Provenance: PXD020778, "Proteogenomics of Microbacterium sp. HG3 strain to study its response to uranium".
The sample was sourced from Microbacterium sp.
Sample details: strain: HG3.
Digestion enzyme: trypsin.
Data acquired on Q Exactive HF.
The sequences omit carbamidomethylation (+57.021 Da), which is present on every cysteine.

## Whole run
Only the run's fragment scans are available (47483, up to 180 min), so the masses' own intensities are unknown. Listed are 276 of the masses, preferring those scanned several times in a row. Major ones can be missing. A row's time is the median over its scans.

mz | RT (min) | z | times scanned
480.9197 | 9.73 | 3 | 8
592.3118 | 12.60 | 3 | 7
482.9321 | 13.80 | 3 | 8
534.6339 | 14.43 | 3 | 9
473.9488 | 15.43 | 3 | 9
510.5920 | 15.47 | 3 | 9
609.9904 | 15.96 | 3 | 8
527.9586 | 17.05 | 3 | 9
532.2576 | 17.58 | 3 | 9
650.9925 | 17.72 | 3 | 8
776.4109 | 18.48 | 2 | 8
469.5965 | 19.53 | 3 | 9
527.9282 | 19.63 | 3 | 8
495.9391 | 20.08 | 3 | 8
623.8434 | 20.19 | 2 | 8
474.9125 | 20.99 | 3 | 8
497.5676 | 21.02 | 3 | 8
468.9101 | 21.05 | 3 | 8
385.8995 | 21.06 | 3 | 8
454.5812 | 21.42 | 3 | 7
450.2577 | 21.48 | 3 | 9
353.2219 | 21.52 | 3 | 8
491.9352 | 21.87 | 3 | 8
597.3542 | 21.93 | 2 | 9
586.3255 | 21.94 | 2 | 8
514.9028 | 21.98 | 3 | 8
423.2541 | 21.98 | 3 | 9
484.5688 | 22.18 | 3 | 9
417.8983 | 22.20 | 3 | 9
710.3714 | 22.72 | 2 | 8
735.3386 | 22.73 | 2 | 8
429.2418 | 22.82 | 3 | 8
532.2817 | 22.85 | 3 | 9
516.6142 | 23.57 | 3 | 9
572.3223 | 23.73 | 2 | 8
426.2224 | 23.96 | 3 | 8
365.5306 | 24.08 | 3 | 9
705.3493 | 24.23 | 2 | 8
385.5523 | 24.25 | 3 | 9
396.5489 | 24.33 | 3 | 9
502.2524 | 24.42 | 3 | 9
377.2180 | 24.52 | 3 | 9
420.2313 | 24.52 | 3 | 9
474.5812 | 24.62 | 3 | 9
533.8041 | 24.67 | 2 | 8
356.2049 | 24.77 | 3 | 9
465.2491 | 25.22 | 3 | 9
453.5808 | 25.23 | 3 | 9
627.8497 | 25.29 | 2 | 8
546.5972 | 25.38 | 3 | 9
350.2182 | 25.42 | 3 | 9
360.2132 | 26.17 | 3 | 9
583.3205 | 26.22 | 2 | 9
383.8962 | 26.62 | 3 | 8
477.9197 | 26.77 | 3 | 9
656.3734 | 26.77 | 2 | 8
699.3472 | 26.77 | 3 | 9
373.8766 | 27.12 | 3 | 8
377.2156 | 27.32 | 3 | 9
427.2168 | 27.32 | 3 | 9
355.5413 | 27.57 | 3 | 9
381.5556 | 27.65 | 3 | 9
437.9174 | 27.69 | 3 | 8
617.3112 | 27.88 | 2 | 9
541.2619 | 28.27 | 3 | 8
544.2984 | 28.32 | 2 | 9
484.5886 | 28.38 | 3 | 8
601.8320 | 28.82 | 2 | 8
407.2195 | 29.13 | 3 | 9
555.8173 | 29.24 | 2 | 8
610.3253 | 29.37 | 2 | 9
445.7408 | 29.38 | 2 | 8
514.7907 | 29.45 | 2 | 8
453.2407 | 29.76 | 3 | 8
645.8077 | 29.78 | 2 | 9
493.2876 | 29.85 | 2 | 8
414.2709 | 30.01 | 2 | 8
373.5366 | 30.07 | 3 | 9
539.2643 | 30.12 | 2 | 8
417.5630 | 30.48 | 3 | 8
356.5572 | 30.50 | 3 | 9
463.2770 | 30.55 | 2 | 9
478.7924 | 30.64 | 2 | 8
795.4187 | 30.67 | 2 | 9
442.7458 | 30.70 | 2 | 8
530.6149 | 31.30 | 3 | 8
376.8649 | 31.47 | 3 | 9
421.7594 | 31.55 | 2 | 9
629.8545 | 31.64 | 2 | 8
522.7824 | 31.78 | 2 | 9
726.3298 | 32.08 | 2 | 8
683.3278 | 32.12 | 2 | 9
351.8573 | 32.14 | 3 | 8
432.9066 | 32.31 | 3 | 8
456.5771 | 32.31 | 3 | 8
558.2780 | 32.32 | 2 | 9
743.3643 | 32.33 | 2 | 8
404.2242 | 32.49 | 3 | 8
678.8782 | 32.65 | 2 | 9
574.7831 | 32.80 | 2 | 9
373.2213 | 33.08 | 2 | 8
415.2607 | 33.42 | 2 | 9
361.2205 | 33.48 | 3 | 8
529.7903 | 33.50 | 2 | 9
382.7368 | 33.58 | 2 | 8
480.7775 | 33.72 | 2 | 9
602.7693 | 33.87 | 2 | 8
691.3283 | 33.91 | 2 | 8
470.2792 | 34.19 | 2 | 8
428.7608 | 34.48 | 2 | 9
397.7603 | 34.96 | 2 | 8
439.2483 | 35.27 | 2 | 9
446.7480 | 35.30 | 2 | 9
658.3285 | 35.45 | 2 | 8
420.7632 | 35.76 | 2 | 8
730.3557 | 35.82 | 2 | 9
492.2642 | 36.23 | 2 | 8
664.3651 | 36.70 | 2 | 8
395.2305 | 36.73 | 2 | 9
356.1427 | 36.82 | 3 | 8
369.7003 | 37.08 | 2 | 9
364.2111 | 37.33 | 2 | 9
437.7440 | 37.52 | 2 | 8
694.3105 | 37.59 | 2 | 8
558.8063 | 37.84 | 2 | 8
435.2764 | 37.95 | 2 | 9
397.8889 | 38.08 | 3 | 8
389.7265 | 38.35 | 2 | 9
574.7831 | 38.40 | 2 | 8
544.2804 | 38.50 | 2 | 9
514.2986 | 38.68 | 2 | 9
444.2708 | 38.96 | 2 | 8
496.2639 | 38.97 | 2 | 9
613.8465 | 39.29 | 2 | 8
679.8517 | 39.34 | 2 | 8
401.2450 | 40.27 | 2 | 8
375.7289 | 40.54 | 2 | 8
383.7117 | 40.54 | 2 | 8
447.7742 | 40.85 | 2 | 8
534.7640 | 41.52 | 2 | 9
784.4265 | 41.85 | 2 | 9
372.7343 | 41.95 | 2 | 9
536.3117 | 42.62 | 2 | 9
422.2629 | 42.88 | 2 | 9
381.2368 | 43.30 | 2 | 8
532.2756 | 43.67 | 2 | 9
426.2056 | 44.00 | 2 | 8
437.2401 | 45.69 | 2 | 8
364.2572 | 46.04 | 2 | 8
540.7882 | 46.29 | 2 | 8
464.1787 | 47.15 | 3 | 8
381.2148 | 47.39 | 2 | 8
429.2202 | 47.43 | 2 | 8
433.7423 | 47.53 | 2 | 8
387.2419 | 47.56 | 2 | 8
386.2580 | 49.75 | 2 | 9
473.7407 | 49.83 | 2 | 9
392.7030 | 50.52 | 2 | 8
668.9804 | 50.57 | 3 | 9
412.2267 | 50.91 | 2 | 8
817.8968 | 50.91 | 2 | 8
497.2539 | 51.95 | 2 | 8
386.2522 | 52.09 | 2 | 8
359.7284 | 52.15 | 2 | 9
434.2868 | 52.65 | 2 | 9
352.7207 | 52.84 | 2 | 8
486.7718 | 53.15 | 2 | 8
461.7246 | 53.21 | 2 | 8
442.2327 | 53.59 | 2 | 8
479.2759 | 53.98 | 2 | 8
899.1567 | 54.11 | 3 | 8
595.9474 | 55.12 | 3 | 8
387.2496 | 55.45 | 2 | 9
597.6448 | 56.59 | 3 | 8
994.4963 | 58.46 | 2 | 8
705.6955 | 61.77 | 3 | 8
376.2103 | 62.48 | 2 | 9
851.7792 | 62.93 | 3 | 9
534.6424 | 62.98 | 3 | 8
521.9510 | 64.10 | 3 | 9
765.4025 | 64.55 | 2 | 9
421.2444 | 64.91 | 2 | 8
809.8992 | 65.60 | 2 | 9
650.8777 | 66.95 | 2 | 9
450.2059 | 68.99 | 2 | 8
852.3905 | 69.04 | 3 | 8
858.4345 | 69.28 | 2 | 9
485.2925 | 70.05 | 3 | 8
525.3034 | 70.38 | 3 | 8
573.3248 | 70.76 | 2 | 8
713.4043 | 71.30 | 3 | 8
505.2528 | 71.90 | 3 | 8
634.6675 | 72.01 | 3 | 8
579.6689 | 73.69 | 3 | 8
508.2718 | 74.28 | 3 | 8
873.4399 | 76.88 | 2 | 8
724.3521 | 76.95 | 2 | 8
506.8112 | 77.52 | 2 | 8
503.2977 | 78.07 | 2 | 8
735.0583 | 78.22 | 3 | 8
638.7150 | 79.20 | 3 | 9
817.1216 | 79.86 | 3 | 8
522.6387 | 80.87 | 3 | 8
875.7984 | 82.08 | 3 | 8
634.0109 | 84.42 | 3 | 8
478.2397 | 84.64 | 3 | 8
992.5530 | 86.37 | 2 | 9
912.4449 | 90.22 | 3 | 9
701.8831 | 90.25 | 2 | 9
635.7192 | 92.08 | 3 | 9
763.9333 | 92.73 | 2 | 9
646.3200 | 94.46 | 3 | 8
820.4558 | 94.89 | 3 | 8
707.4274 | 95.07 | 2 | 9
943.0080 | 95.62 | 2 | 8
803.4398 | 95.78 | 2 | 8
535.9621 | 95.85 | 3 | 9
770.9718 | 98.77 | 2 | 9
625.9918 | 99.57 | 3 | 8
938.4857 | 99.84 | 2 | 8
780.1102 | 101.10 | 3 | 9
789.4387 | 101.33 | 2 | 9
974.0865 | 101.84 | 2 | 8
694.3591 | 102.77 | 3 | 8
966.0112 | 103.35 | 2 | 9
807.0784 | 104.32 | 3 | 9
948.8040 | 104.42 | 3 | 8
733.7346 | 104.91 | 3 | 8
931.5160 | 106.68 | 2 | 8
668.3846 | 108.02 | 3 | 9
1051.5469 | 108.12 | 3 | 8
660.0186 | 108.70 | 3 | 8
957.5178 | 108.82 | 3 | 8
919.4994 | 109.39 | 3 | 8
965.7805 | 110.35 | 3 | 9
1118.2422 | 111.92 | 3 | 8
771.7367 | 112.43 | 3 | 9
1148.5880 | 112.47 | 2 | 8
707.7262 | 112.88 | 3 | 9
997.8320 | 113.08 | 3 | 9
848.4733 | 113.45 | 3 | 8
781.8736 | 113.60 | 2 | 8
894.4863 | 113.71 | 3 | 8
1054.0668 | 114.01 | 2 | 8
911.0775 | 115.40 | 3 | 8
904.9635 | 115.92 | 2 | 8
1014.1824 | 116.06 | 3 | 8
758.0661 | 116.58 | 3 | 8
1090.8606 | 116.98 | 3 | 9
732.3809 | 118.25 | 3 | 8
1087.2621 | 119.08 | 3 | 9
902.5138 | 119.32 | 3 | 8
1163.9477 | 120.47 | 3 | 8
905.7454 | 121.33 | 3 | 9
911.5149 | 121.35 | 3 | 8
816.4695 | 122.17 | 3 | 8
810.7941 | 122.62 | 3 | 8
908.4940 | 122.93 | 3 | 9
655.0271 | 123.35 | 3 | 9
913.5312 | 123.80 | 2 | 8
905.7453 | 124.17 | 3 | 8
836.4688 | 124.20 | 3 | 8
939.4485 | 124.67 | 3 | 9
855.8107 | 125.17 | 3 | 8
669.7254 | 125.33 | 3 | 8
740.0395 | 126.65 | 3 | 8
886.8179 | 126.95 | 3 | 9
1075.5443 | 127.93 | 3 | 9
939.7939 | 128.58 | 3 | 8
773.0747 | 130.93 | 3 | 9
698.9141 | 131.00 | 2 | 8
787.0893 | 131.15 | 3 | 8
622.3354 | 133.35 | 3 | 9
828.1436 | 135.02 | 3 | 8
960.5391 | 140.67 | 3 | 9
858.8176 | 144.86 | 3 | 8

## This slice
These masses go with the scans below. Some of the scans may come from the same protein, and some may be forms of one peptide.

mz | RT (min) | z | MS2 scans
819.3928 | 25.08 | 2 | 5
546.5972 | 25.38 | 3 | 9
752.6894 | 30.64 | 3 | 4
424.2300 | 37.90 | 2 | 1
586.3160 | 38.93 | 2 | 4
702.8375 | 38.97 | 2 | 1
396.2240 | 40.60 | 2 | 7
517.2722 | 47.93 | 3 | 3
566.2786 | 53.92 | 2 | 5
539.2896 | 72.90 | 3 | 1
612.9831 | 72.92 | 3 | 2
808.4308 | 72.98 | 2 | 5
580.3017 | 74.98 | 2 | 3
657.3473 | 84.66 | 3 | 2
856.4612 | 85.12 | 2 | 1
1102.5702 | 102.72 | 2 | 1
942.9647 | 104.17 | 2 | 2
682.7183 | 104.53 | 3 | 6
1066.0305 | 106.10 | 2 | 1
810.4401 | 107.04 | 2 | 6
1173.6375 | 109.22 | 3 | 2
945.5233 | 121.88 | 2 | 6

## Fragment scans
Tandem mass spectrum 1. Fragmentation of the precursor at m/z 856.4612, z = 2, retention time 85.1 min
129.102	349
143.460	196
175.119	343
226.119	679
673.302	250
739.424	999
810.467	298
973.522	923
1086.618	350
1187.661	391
Likeliest peptide: IGPQETLYAPAPLWR (very likely)
Matched peaks: {"y6": 739.424, "y8": 973.522, "internal PQ": 226.119, "y10": 1187.661, "y9": 1086.618, "y1": 175.119, "y7": 810.467}

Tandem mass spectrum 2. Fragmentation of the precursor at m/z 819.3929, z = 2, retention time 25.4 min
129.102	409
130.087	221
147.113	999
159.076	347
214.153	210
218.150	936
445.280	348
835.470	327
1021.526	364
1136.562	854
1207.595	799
Likeliest peptide: ASGNTADADKFDNLAK (near certain)
Protein: PspA/IM30 family protein (NMQ05_11045, A0ACD4B208, Microbacterium maritypicum)
Matched peaks: {"y1": 147.113, "y2": 218.150, "y10": 1136.562, "y11": 1207.595, "y1-H2O": 129.102, "y9": 1021.526, "y4": 445.280, "b2": 159.076, "y7": 835.470, "y1-NH3": 130.087}

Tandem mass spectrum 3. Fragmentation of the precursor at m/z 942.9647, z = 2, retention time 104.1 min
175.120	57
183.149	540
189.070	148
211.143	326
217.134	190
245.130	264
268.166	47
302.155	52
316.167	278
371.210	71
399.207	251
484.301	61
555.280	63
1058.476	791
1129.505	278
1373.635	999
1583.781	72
Likeliest peptide: MGIPIPFAPSGFDTSGYK (very likely)
Matched peaks: {"y13": 1373.635, "y10": 1058.476, "internal IP-CO": 183.149, "internal IP": 211.143, "internal PFA": 316.167, "y11": 1129.505, "internal PF": 245.130, "b4": 399.207, "internal PF-CO": 217.134, "b2": 189.070, "y15": 1583.781, "a4": 371.210, "y5": 555.280, "b3": 302.155, "internal GIP": 268.166}

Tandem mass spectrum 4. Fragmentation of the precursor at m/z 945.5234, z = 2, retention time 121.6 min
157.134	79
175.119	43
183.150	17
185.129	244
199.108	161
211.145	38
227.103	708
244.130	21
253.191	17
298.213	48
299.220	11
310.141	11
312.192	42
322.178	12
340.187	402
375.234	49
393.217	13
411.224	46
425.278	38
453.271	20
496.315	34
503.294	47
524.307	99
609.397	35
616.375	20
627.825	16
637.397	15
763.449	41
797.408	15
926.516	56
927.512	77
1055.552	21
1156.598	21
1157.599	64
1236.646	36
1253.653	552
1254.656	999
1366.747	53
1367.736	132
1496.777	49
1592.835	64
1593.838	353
Likeliest peptide: LALPELPTEYFIQSLR (near certain)
Protein: Branched-chain amino acid aminotransferase (NMQ05_10025, A0ACD4B1Y8, Microbacterium maritypicum)
Matched peaks: {"y10": 1253.653, "internal LPE": 340.187, "b2": 185.129, "b5": 524.307, "a2": 157.134, "y13": 1592.835, "y7": 926.516, "y11": 1366.747, "y3": 375.234, "b3": 298.213, "y4": 503.294, "internal ALPE": 411.224, "y1": 175.119, "internal LPT": 312.192, "y6": 763.449, "a6": 609.397, "a5": 496.315, "y8": 1055.552, "y9": 1156.598, "y5": 616.375, "internal LPEL": 453.271, "b6": 637.397, "internal LPE-H2O": 322.178}

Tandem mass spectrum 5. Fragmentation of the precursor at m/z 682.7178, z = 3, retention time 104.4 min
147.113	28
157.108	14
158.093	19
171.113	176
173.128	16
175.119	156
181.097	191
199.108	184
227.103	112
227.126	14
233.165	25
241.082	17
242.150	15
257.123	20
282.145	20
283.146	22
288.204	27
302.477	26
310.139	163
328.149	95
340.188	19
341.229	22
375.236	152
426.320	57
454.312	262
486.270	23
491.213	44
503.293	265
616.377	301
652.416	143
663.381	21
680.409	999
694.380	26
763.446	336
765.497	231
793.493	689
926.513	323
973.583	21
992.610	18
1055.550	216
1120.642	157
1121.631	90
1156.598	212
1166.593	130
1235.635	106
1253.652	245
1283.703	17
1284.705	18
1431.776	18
Relative to scan 4, this peptide measures about 156.10 Da heavier. The peaks in common include that scan's y3, y4, y5, y6, y7, y8, y9 and y10. Moved by the same mass: scan 4's b2 to 341.229 (b3 here), b3 to 454.312 (b4 here), b5 to 680.409 (b6 here), b6 to 793.493 (b7 here).
Likeliest peptide: RLALPELPTEYFIQSLR (near certain)
Protein: Branched-chain amino acid aminotransferase (NMQ05_10025, A0ACD4B1Y8, Microbacterium maritypicum)
Matched peaks: {"b6": 680.409, "b7": 793.493, "y6": 763.446, "y7": 926.513, "y5": 616.377, "y4": 503.293, "b4": 454.312, "y10": 1253.652, "a7": 765.497, "y8": 1055.550, "y9": 1156.598, "internal PT-H2O": 181.097, "internal PT": 199.108, "internal PT-CO": 171.113, "internal PTE-H2O": 310.139, "b10": 1120.642, "y1": 175.119, "y3": 375.236, "a6": 652.416, "internal PE": 227.103, "y10-H2O": 1235.635, "internal PTE": 328.149, "a4": 426.320, "internal PTEY": 491.213, "y2": 288.204, "y4-NH3": 486.270, "b3": 341.229, "b6-NH3": 663.381, "b9-H2O": 973.583, "y1-NH3": 158.093, "internal LPE": 340.188, "b11+i": 1284.705, "b11": 1283.703, "internal IQ": 242.150, "y1-H2O": 157.108}

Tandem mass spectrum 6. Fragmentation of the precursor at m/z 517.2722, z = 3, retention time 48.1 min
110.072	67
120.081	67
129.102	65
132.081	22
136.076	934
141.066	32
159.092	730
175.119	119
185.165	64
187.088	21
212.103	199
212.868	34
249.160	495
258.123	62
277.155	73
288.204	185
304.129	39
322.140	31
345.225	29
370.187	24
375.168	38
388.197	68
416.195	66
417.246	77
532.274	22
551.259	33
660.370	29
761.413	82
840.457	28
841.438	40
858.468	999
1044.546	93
Likeliest peptide: IYGTAWPTKDELR (near certain)
Protein: Threonine--tRNA ligase (thrS, A0A147F646, Microbacterium testaceum)
Matched peaks: {"y7": 858.468, "imm(Y)": 136.076, "imm(W)": 159.092, "a2": 249.160, "y2": 288.204, "y1": 175.119, "y8": 1044.546, "y6": 761.413, "y3": 417.246, "b2": 277.155, "internal GTAW": 416.195, "internal AW": 258.123, "y7-NH3": 841.438, "internal YGT-H2O": 304.129, "internal YGT": 322.140, "y5": 660.370, "y7-H2O": 840.457, "y4": 532.274}

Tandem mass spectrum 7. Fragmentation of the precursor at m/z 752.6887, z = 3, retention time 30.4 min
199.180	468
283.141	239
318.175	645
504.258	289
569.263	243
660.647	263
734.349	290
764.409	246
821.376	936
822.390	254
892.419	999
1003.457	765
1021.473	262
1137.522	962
Likeliest peptide: LLERDHEEDVQASTEWGNK (likely); else LLERDHEEDVQSATEWGNK (long shot)
Protein: PspA/IM30 family protein (NMQ05_11045, A0ACD4B208, Microbacterium maritypicum), if the peptide is right
Matched peaks (top candidate): {"y8": 892.419, "b9": 1137.522, "y7": 821.376, "y9-NH3": 1003.457, "y3": 318.175, "a2": 199.180, "y6": 734.349, "y4": 504.258, "b6": 764.409, "b9(2+)": 569.263}

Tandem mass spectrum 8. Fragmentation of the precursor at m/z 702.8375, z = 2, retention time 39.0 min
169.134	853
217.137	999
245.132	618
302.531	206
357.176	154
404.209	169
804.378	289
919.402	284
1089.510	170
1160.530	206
Likeliest peptide: IMAGLDTPSN(deam)GEAK (very likely)
Protein: Energy-dependent translational throttle protein EttA (ettA, A0ACD4B1E5, Microbacterium maritypicum)
Matched peaks: {"a2": 217.137, "b2": 245.132, "y8": 804.378, "y9": 919.402, "y12": 1160.530, "y11": 1089.510, "y4": 404.209, "internal AGLD": 357.176}

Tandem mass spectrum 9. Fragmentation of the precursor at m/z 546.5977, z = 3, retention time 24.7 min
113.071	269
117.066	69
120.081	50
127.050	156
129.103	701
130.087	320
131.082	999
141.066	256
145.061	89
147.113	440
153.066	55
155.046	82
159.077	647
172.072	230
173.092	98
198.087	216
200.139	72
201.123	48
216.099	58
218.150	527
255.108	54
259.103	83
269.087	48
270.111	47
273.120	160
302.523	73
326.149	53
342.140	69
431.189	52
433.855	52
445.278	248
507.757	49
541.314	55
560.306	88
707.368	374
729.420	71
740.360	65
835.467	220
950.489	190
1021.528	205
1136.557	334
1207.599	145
The same neutral mass as scan 2, at another charge. Recurring here: that scan's b2, y1, y2, y4, y7, y9, y10 and y11.
Likeliest peptide: ASGNTADADKFDNLAK (near certain)
Protein: PspA/IM30 family protein (NMQ05_11045, A0ACD4B208, Microbacterium maritypicum)
Matched peaks: {"a2": 131.082, "y1-H2O": 129.103, "b2": 159.077, "y2": 218.150, "y1": 147.113, "y6": 707.368, "y10": 1136.557, "y1-NH3": 130.087, "b2-H2O": 141.066, "y4": 445.278, "internal GN": 172.072, "y7": 835.467, "b3-H2O": 198.087, "y9": 1021.528, "y8": 950.489, "internal GNT": 273.120, "internal SG-H2O": 127.050, "y11": 1207.599, "internal TA": 173.092, "internal SG": 145.061, "y5": 560.306, "internal SGN": 259.103, "y2-H2O": 200.139, "internal SG-CO": 117.066, "y14(2+)": 740.360, "b3": 216.099, "internal GNT-H2O": 255.108, "b5": 431.189, "imm(F)": 120.081, "y2-NH3": 201.123}

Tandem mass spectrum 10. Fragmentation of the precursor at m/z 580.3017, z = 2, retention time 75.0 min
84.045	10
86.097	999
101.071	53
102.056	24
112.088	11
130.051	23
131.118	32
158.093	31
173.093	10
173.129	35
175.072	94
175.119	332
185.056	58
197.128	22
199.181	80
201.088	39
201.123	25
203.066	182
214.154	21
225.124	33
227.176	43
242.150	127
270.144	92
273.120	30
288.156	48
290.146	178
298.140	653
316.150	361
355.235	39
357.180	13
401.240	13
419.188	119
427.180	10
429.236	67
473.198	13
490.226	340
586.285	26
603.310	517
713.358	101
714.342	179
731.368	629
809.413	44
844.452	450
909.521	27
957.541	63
Likeliest peptide: DSLLQLAEDR (near certain)
Protein: Branched-chain amino acid aminotransferase (NMQ05_10025, A0ACD4B1Y8, Microbacterium maritypicum)
Matched peaks: {"imm(L/I)": 86.097, "b3-H2O": 298.140, "y6": 731.368, "y5": 603.310, "y7": 844.452, "b3": 316.150, "y4": 490.226, "y1": 175.119, "b2": 203.066, "y6-NH3": 714.342, "y2": 290.146, "internal LQ": 242.150, "y3": 419.188, "y6-H2O": 713.358, "a2": 175.072, "internal LL-CO": 199.181, "b4": 429.236, "y8": 957.541, "b2-H2O": 185.056, "imm(Q)": 101.071, "a3": 288.156, "internal LL": 227.176, "internal LLQ": 355.235, "internal AE": 201.088, "internal SL-CO": 173.129, "y1-NH3": 158.093, "y2-NH3": 273.120, "y5-NH3": 586.285, "internal SL": 201.123, "imm(E)": 102.056, "internal LQ-CO": 214.154, "y6-H2O(2+)": 357.180, "y4-NH3": 473.198, "a4": 401.240, "imm(R-NH3)": 112.088, "imm(E-H2O)": 84.045, "internal AE-CO": 173.093}

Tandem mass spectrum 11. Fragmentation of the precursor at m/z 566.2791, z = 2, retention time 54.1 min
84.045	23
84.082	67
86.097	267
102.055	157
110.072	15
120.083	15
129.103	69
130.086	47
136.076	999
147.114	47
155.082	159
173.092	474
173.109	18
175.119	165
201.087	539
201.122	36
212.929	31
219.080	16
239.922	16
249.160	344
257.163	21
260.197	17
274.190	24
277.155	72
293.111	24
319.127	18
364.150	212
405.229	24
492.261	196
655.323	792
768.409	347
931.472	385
Likeliest peptide: AEYIYSMVR (near certain)
Protein: Energy-dependent translational throttle protein EttA (ettA, A0ACD4B1E5, Microbacterium maritypicum)
Matched peaks: {"imm(Y)": 136.076, "y5": 655.323, "b2": 201.087, "a2": 173.092, "y7": 931.472, "y6": 768.409, "internal YI-CO": 249.160, "imm(L/I)": 86.097, "b3": 364.150, "y4": 492.261, "y1": 175.119, "imm(E)": 102.055, "internal YI": 277.155, "internal EY": 293.111, "y3": 405.229, "y2": 274.190, "imm(E-H2O)": 84.045, "y2-NH3": 257.163, "internal SM": 219.080}

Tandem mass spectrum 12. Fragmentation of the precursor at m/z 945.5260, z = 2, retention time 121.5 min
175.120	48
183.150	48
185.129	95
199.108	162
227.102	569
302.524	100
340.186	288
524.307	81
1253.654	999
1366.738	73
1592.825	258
The same precursor as scan 4 and at about the same time. Shared peaks include scan 4's b2, b5, y1, y10, y11 and y13.
Likeliest peptide: LALPELPTEYFIQSLR (very likely)
Protein: Branched-chain amino acid aminotransferase (NMQ05_10025, A0ACD4B1Y8, Microbacterium maritypicum)
Matched peaks: {"y10": 1253.654, "internal PE": 227.102, "internal LPE": 340.186, "y13": 1592.825, "internal PT": 199.108, "b2": 185.129, "b5": 524.307, "y11": 1366.738, "y1": 175.120}

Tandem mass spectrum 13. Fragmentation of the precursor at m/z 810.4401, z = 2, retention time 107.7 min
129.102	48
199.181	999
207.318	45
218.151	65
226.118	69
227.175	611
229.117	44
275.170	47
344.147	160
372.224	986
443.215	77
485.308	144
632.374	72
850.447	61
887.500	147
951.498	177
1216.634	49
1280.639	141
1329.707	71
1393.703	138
Likeliest peptide: LILDDVTM(ox)AFLPGAK (toss-up); else LILDDVTMSFLPGAK (long shot)
Protein: Energy-dependent translational throttle protein EttA (ettA, A0ACD4B1E5, Microbacterium maritypicum), if the peptide is right
Matched peaks (top candidate): {"a2": 199.181, "y4": 372.224, "b2": 227.175, "y9": 951.498, "internal LDD": 344.147, "y9-CH4SO": 887.500, "y5": 485.308, "y13": 1393.703, "internal LDDV": 443.215, "y6": 632.374, "y13-CH4SO": 1329.707, "internal PGA": 226.118, "y2": 218.151, "y8": 850.447, "y1-H2O": 129.102, "y3": 275.170, "internal LD": 229.117}

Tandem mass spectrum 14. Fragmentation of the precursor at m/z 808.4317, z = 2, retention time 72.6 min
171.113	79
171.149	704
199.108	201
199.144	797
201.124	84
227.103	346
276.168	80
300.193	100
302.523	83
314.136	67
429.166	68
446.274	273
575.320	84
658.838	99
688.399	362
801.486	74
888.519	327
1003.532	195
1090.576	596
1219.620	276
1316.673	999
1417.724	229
Likeliest peptide: VVTPESDSILEGITR (near certain)
Protein: Branched-chain amino acid aminotransferase (NMQ05_10025, A0ACD4B1Y8, Microbacterium maritypicum)
Matched peaks: {"y12": 1316.673, "b2": 199.144, "a2": 171.149, "y10": 1090.576, "y6": 688.399, "internal PE": 227.103, "y8": 888.519, "y11": 1219.620, "y4": 446.274, "y13": 1417.724, "internal TP": 199.108, "b3": 300.193, "y12(2+)": 658.838, "internal VT": 201.124, "y5": 575.320, "y2": 276.168, "internal GI": 171.113, "y7": 801.486, "internal PESD": 429.166, "internal PES": 314.136}

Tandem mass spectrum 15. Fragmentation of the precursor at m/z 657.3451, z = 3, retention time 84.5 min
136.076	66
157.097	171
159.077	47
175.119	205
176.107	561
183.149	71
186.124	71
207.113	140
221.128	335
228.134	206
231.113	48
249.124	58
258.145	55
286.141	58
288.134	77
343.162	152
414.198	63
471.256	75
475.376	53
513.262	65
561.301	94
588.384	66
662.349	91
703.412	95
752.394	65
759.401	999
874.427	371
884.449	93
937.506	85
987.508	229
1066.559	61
Likeliest peptide: VQDAVGSINVLDPTSELGR (near certain)
Protein: PspA/IM30 family protein (NMQ05_11045, A0ACD4B208, Microbacterium maritypicum)
Matched peaks: {"y7": 759.401, "y8": 874.427, "y9": 987.508, "b2": 228.134, "y1": 175.119, "internal VG": 157.097, "b3": 343.162, "y5": 561.301, "b9": 884.449, "y6": 662.349, "b8-H2O": 752.394, "b5": 513.262, "b4": 414.198, "internal DAV": 286.141, "internal GSI": 258.145}

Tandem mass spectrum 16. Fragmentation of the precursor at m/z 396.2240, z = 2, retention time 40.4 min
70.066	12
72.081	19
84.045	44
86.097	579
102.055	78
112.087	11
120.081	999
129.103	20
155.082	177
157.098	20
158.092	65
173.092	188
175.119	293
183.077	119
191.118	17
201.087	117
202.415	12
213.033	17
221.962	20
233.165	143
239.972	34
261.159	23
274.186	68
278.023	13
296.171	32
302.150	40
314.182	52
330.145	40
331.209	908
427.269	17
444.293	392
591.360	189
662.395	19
Likeliest peptide: EAFLGVR (near certain)
Protein: Branched-chain amino acid aminotransferase (NMQ05_10025, A0ACD4B1Y8, Microbacterium maritypicum)
Matched peaks: {"imm(F)": 120.081, "y3": 331.209, "imm(L/I)": 86.097, "y4": 444.293, "y1": 175.119, "y5": 591.360, "a2": 173.092, "internal FL-CO": 233.165, "b2-H2O": 183.077, "b2": 201.087, "a1": 102.055, "y2": 274.186, "y1-NH3": 158.092, "y3-NH3": 314.182, "imm(E-H2O)": 84.045, "b3-H2O": 330.145, "internal FL": 261.159, "internal GV": 157.098, "internal GV-CO": 129.103, "y6": 662.395, "imm(V)": 72.081, "y4-NH3": 427.269, "imm(R-NH3)": 112.087}

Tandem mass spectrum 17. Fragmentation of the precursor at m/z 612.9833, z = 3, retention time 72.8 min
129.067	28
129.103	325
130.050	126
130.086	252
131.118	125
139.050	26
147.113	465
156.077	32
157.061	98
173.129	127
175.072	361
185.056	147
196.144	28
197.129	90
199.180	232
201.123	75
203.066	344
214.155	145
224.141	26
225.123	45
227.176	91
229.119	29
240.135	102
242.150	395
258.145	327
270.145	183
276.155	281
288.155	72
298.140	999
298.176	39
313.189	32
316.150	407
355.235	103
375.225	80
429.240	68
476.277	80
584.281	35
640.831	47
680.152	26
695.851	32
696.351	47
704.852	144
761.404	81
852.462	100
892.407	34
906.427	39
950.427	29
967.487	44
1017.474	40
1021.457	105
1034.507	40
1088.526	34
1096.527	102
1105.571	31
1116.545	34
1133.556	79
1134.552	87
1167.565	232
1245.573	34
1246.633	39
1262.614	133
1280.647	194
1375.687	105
Compared with scan 10, this peptide measures about 677.34 Da heavier. Recurring here: scan 10's b2, b3 and b4. Moved by the same mass: scan 10's y1 to 852.462 (y7 here), y2 to 967.487 (y8 here), y3 to 1096.527 (y9 here), y4 to 1167.565 (y10 here), y5 to 1280.647 (y11 here).
Likeliest peptide: DSLLQLAEDRGYTVEK (near certain)
Protein: Branched-chain amino acid aminotransferase (NMQ05_10025, A0ACD4B1Y8, Microbacterium maritypicum)
Matched peaks: {"b3-H2O": 298.140, "y1": 147.113, "b3": 316.150, "internal LQ": 242.150, "a2": 175.072, "b2": 203.066, "y2-H2O": 258.145, "y1-H2O": 129.103, "y2": 276.155, "y1-NH3": 130.086, "internal LL-CO": 199.180, "y10": 1167.565, "y11": 1280.647, "b2-H2O": 185.056, "internal LQ-CO": 214.155, "y12(2+)": 704.852, "y11-H2O": 1262.614, "internal SL-CO": 173.129, "internal LLQ": 355.235, "y9": 1096.527, "y7": 852.462, "internal LL": 227.176, "y13(2+)": 761.404, "y4": 476.277, "y3": 375.225, "internal SL": 201.123, "a3": 288.155, "b4": 429.240, "y6": 696.351, "y11(2+)": 640.831, "y8": 967.487, "y10(2+)": 584.281, "y12-H2O(2+)": 695.851, "internal QLA": 313.189, "internal VE": 229.119}

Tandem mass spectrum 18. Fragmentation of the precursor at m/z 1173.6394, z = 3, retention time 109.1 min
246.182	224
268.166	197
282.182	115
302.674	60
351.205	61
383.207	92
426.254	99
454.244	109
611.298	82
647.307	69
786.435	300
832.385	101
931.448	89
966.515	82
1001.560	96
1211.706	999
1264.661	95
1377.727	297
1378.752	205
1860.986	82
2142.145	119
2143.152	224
Likeliest peptide: WPVAPDLDAVTVIPLASYDGQVPLSKPAAVSDVK (very likely)
Matched peaks: {"y12": 1211.706, "y8": 786.435, "b13": 1377.727, "y21+i": 2143.152, "y2": 246.182, "internal PVA": 268.166, "y21": 2142.145, "internal PLA": 282.182, "b4": 454.244, "y10": 1001.560, "b12": 1264.661, "b3": 383.207, "y19(2+)": 966.515, "y18": 1860.986, "internal PLASYD": 647.307}

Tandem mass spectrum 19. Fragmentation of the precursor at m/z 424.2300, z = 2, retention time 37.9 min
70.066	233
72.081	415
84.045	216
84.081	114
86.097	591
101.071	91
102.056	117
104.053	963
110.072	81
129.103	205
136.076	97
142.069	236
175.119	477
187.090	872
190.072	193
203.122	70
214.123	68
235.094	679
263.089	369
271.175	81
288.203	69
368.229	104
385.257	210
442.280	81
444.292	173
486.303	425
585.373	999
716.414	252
Likeliest peptide: MMVTPLR (near certain)
Matched peaks: {"y5": 585.373, "imm(M)": 104.053, "a2": 235.094, "imm(L/I)": 86.097, "y1": 175.119, "y4": 486.303, "imm(V)": 72.081, "b2": 263.089, "y6": 716.414, "imm(P)": 70.066, "y3": 385.257, "y3-NH3": 368.229, "y2-NH3": 271.175, "y2": 288.203}

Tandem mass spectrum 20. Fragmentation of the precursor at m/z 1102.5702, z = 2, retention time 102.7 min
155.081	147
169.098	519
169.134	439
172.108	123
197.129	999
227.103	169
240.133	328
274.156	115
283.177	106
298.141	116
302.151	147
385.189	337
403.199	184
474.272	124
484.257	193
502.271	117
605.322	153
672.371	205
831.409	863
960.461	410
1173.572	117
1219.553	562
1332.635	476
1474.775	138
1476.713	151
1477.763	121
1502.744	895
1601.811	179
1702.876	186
Likeliest peptide: LSPGFTVGILMQEPELDETK (very likely)
Protein: Energy-dependent translational throttle protein EttA (ettA, A0ACD4B1E5, Microbacterium maritypicum)
Matched peaks: {"y13": 1502.744, "y7": 831.409, "y10": 1219.553, "y11": 1332.635, "y8": 960.461, "b5-H2O": 484.257, "y15": 1702.876, "internal PGFT": 403.199, "y14": 1601.811, "internal EP": 227.103, "y5": 605.322, "internal PGF": 302.151, "internal PG": 155.081, "a5": 474.272, "b5": 502.271}

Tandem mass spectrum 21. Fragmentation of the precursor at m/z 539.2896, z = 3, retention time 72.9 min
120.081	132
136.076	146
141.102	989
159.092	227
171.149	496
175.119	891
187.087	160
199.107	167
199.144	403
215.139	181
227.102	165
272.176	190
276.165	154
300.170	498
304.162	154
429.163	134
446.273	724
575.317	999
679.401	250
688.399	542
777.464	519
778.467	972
Same neutral mass as scan 14, in a different charge state and at about the same time. Shared peaks include that scan's b2, y2, y4, y5 and y6.
Likeliest peptide: VVTPESDSILEGITR (very likely)
Protein: Branched-chain amino acid aminotransferase (NMQ05_10025, A0ACD4B1Y8, Microbacterium maritypicum)
Matched peaks: {"y5": 575.317, "y1": 175.119, "y4": 446.273, "y6": 688.399, "a2": 171.149, "b2": 199.144, "internal IT": 215.139, "internal TP": 199.107, "internal PE": 227.102, "y2": 276.165, "internal PESD": 429.163}

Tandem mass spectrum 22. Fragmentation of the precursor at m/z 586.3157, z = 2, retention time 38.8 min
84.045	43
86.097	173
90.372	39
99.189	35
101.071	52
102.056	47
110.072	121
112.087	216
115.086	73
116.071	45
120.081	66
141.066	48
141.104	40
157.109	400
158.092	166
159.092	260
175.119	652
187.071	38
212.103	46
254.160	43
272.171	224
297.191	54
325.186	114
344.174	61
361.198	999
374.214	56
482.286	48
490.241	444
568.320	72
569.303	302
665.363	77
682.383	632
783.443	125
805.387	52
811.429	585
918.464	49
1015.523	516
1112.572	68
Likeliest peptide: RPISIDEWR (near certain)
Protein: Branched-chain amino acid aminotransferase (NMQ05_10025, A0ACD4B1Y8, Microbacterium maritypicum)
Matched peaks: {"y2": 361.198, "y1": 175.119, "b6": 682.383, "b7": 811.429, "y8": 1015.523, "y3": 490.241, "y1-H2O": 157.109, "imm(W)": 159.092, "imm(R-NH3)": 112.087, "imm(L/I)": 86.097, "y1-NH3": 158.092, "b6-NH3": 665.363, "y2-NH3": 344.174, "y6": 805.387, "y7": 918.464, "imm(E)": 102.056, "imm(E-H2O)": 84.045, "b2": 254.160}

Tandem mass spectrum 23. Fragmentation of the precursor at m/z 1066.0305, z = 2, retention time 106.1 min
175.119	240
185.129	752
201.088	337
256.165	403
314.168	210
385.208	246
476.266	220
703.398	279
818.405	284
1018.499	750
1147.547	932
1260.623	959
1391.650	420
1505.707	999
Likeliest peptide: ALAELQNMLEAEDVQGLMR (near certain)
Matched peaks: {"y13": 1505.707, "y11": 1260.623, "y10": 1147.547, "b2": 185.129, "y9": 1018.499, "y12": 1391.650, "b3": 256.165, "internal AE": 201.088, "y6": 703.398, "b4": 385.208, "y1": 175.119, "y4": 476.266, "internal LAE": 314.168}

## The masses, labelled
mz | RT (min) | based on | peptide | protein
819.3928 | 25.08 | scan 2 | ASGNTADADKFDNLAK | PspA/IM30 family protein (A0ACD4B208)
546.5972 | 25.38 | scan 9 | ASGNTADADKFDNLAK | PspA/IM30 family protein (A0ACD4B208)
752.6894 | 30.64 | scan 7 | LLERDHEEDVQASTEWGNK (uncertain) | PspA/IM30 family protein (A0ACD4B208), if the peptide is right
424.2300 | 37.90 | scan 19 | MMVTPLR | -
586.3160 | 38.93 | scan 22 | RPISIDEWR | Branched-chain amino acid aminotransferase (A0ACD4B1Y8)
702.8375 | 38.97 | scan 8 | IMAGLDTPSN(deam)GEAK | ettA
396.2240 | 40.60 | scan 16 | EAFLGVR | Branched-chain amino acid aminotransferase (A0ACD4B1Y8)
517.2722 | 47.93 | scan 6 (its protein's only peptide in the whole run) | IYGTAWPTKDELR | thrS (rests on one peptide)
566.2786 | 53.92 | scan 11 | AEYIYSMVR | ettA
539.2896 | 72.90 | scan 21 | VVTPESDSILEGITR | Branched-chain amino acid aminotransferase (A0ACD4B1Y8)
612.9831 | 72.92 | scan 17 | DSLLQLAEDRGYTVEK | Branched-chain amino acid aminotransferase (A0ACD4B1Y8)
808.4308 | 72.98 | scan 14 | VVTPESDSILEGITR | Branched-chain amino acid aminotransferase (A0ACD4B1Y8)
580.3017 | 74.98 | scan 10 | DSLLQLAEDR | Branched-chain amino acid aminotransferase (A0ACD4B1Y8)
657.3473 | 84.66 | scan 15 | VQDAVGSINVLDPTSELGR | PspA/IM30 family protein (A0ACD4B208)
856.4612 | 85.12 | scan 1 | IGPQETLYAPAPLWR | -
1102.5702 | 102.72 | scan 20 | LSPGFTVGILMQEPELDETK | ettA
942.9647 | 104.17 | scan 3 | MGIPIPFAPSGFDTSGYK | -
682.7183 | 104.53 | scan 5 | RLALPELPTEYFIQSLR | Branched-chain amino acid aminotransferase (A0ACD4B1Y8)
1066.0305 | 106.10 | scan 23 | ALAELQNMLEAEDVQGLMR | -
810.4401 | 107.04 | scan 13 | LILDDVTM(ox)AFLPGAK (uncertain) | ettA, if the peptide is right
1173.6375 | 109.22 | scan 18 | WPVAPDLDAVTVIPLASYDGQVPLSKPAAVSDVK | -
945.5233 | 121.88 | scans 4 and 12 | LALPELPTEYFIQSLR | Branched-chain amino acid aminotransferase (A0ACD4B1Y8)

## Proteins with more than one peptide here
- Scans 2, 9 and 15: 2 peptides of PspA/IM30 family protein (NMQ05_11045, A0ACD4B208, Microbacterium maritypicum). These scans cover residues 90-105 and 169-187 of its 247 residues. Scan 7 may belong here too.
- Scans 4, 5, 10, 12, 14, 16, 17, 21 and 22: 7 peptides of Branched-chain amino acid aminotransferase (NMQ05_10025, A0ACD4B1Y8, Microbacterium maritypicum). These scans cover residues 115-131, 159-165 and 259-298 of its 366 residues.
- Scans 8, 11 and 20: 3 peptides of Energy-dependent translational throttle protein EttA (ettA, A0ACD4B1E5, Microbacterium maritypicum). These scans cover residues 2-10 and 50-83 of its 559 residues. Scan 13 may belong here too.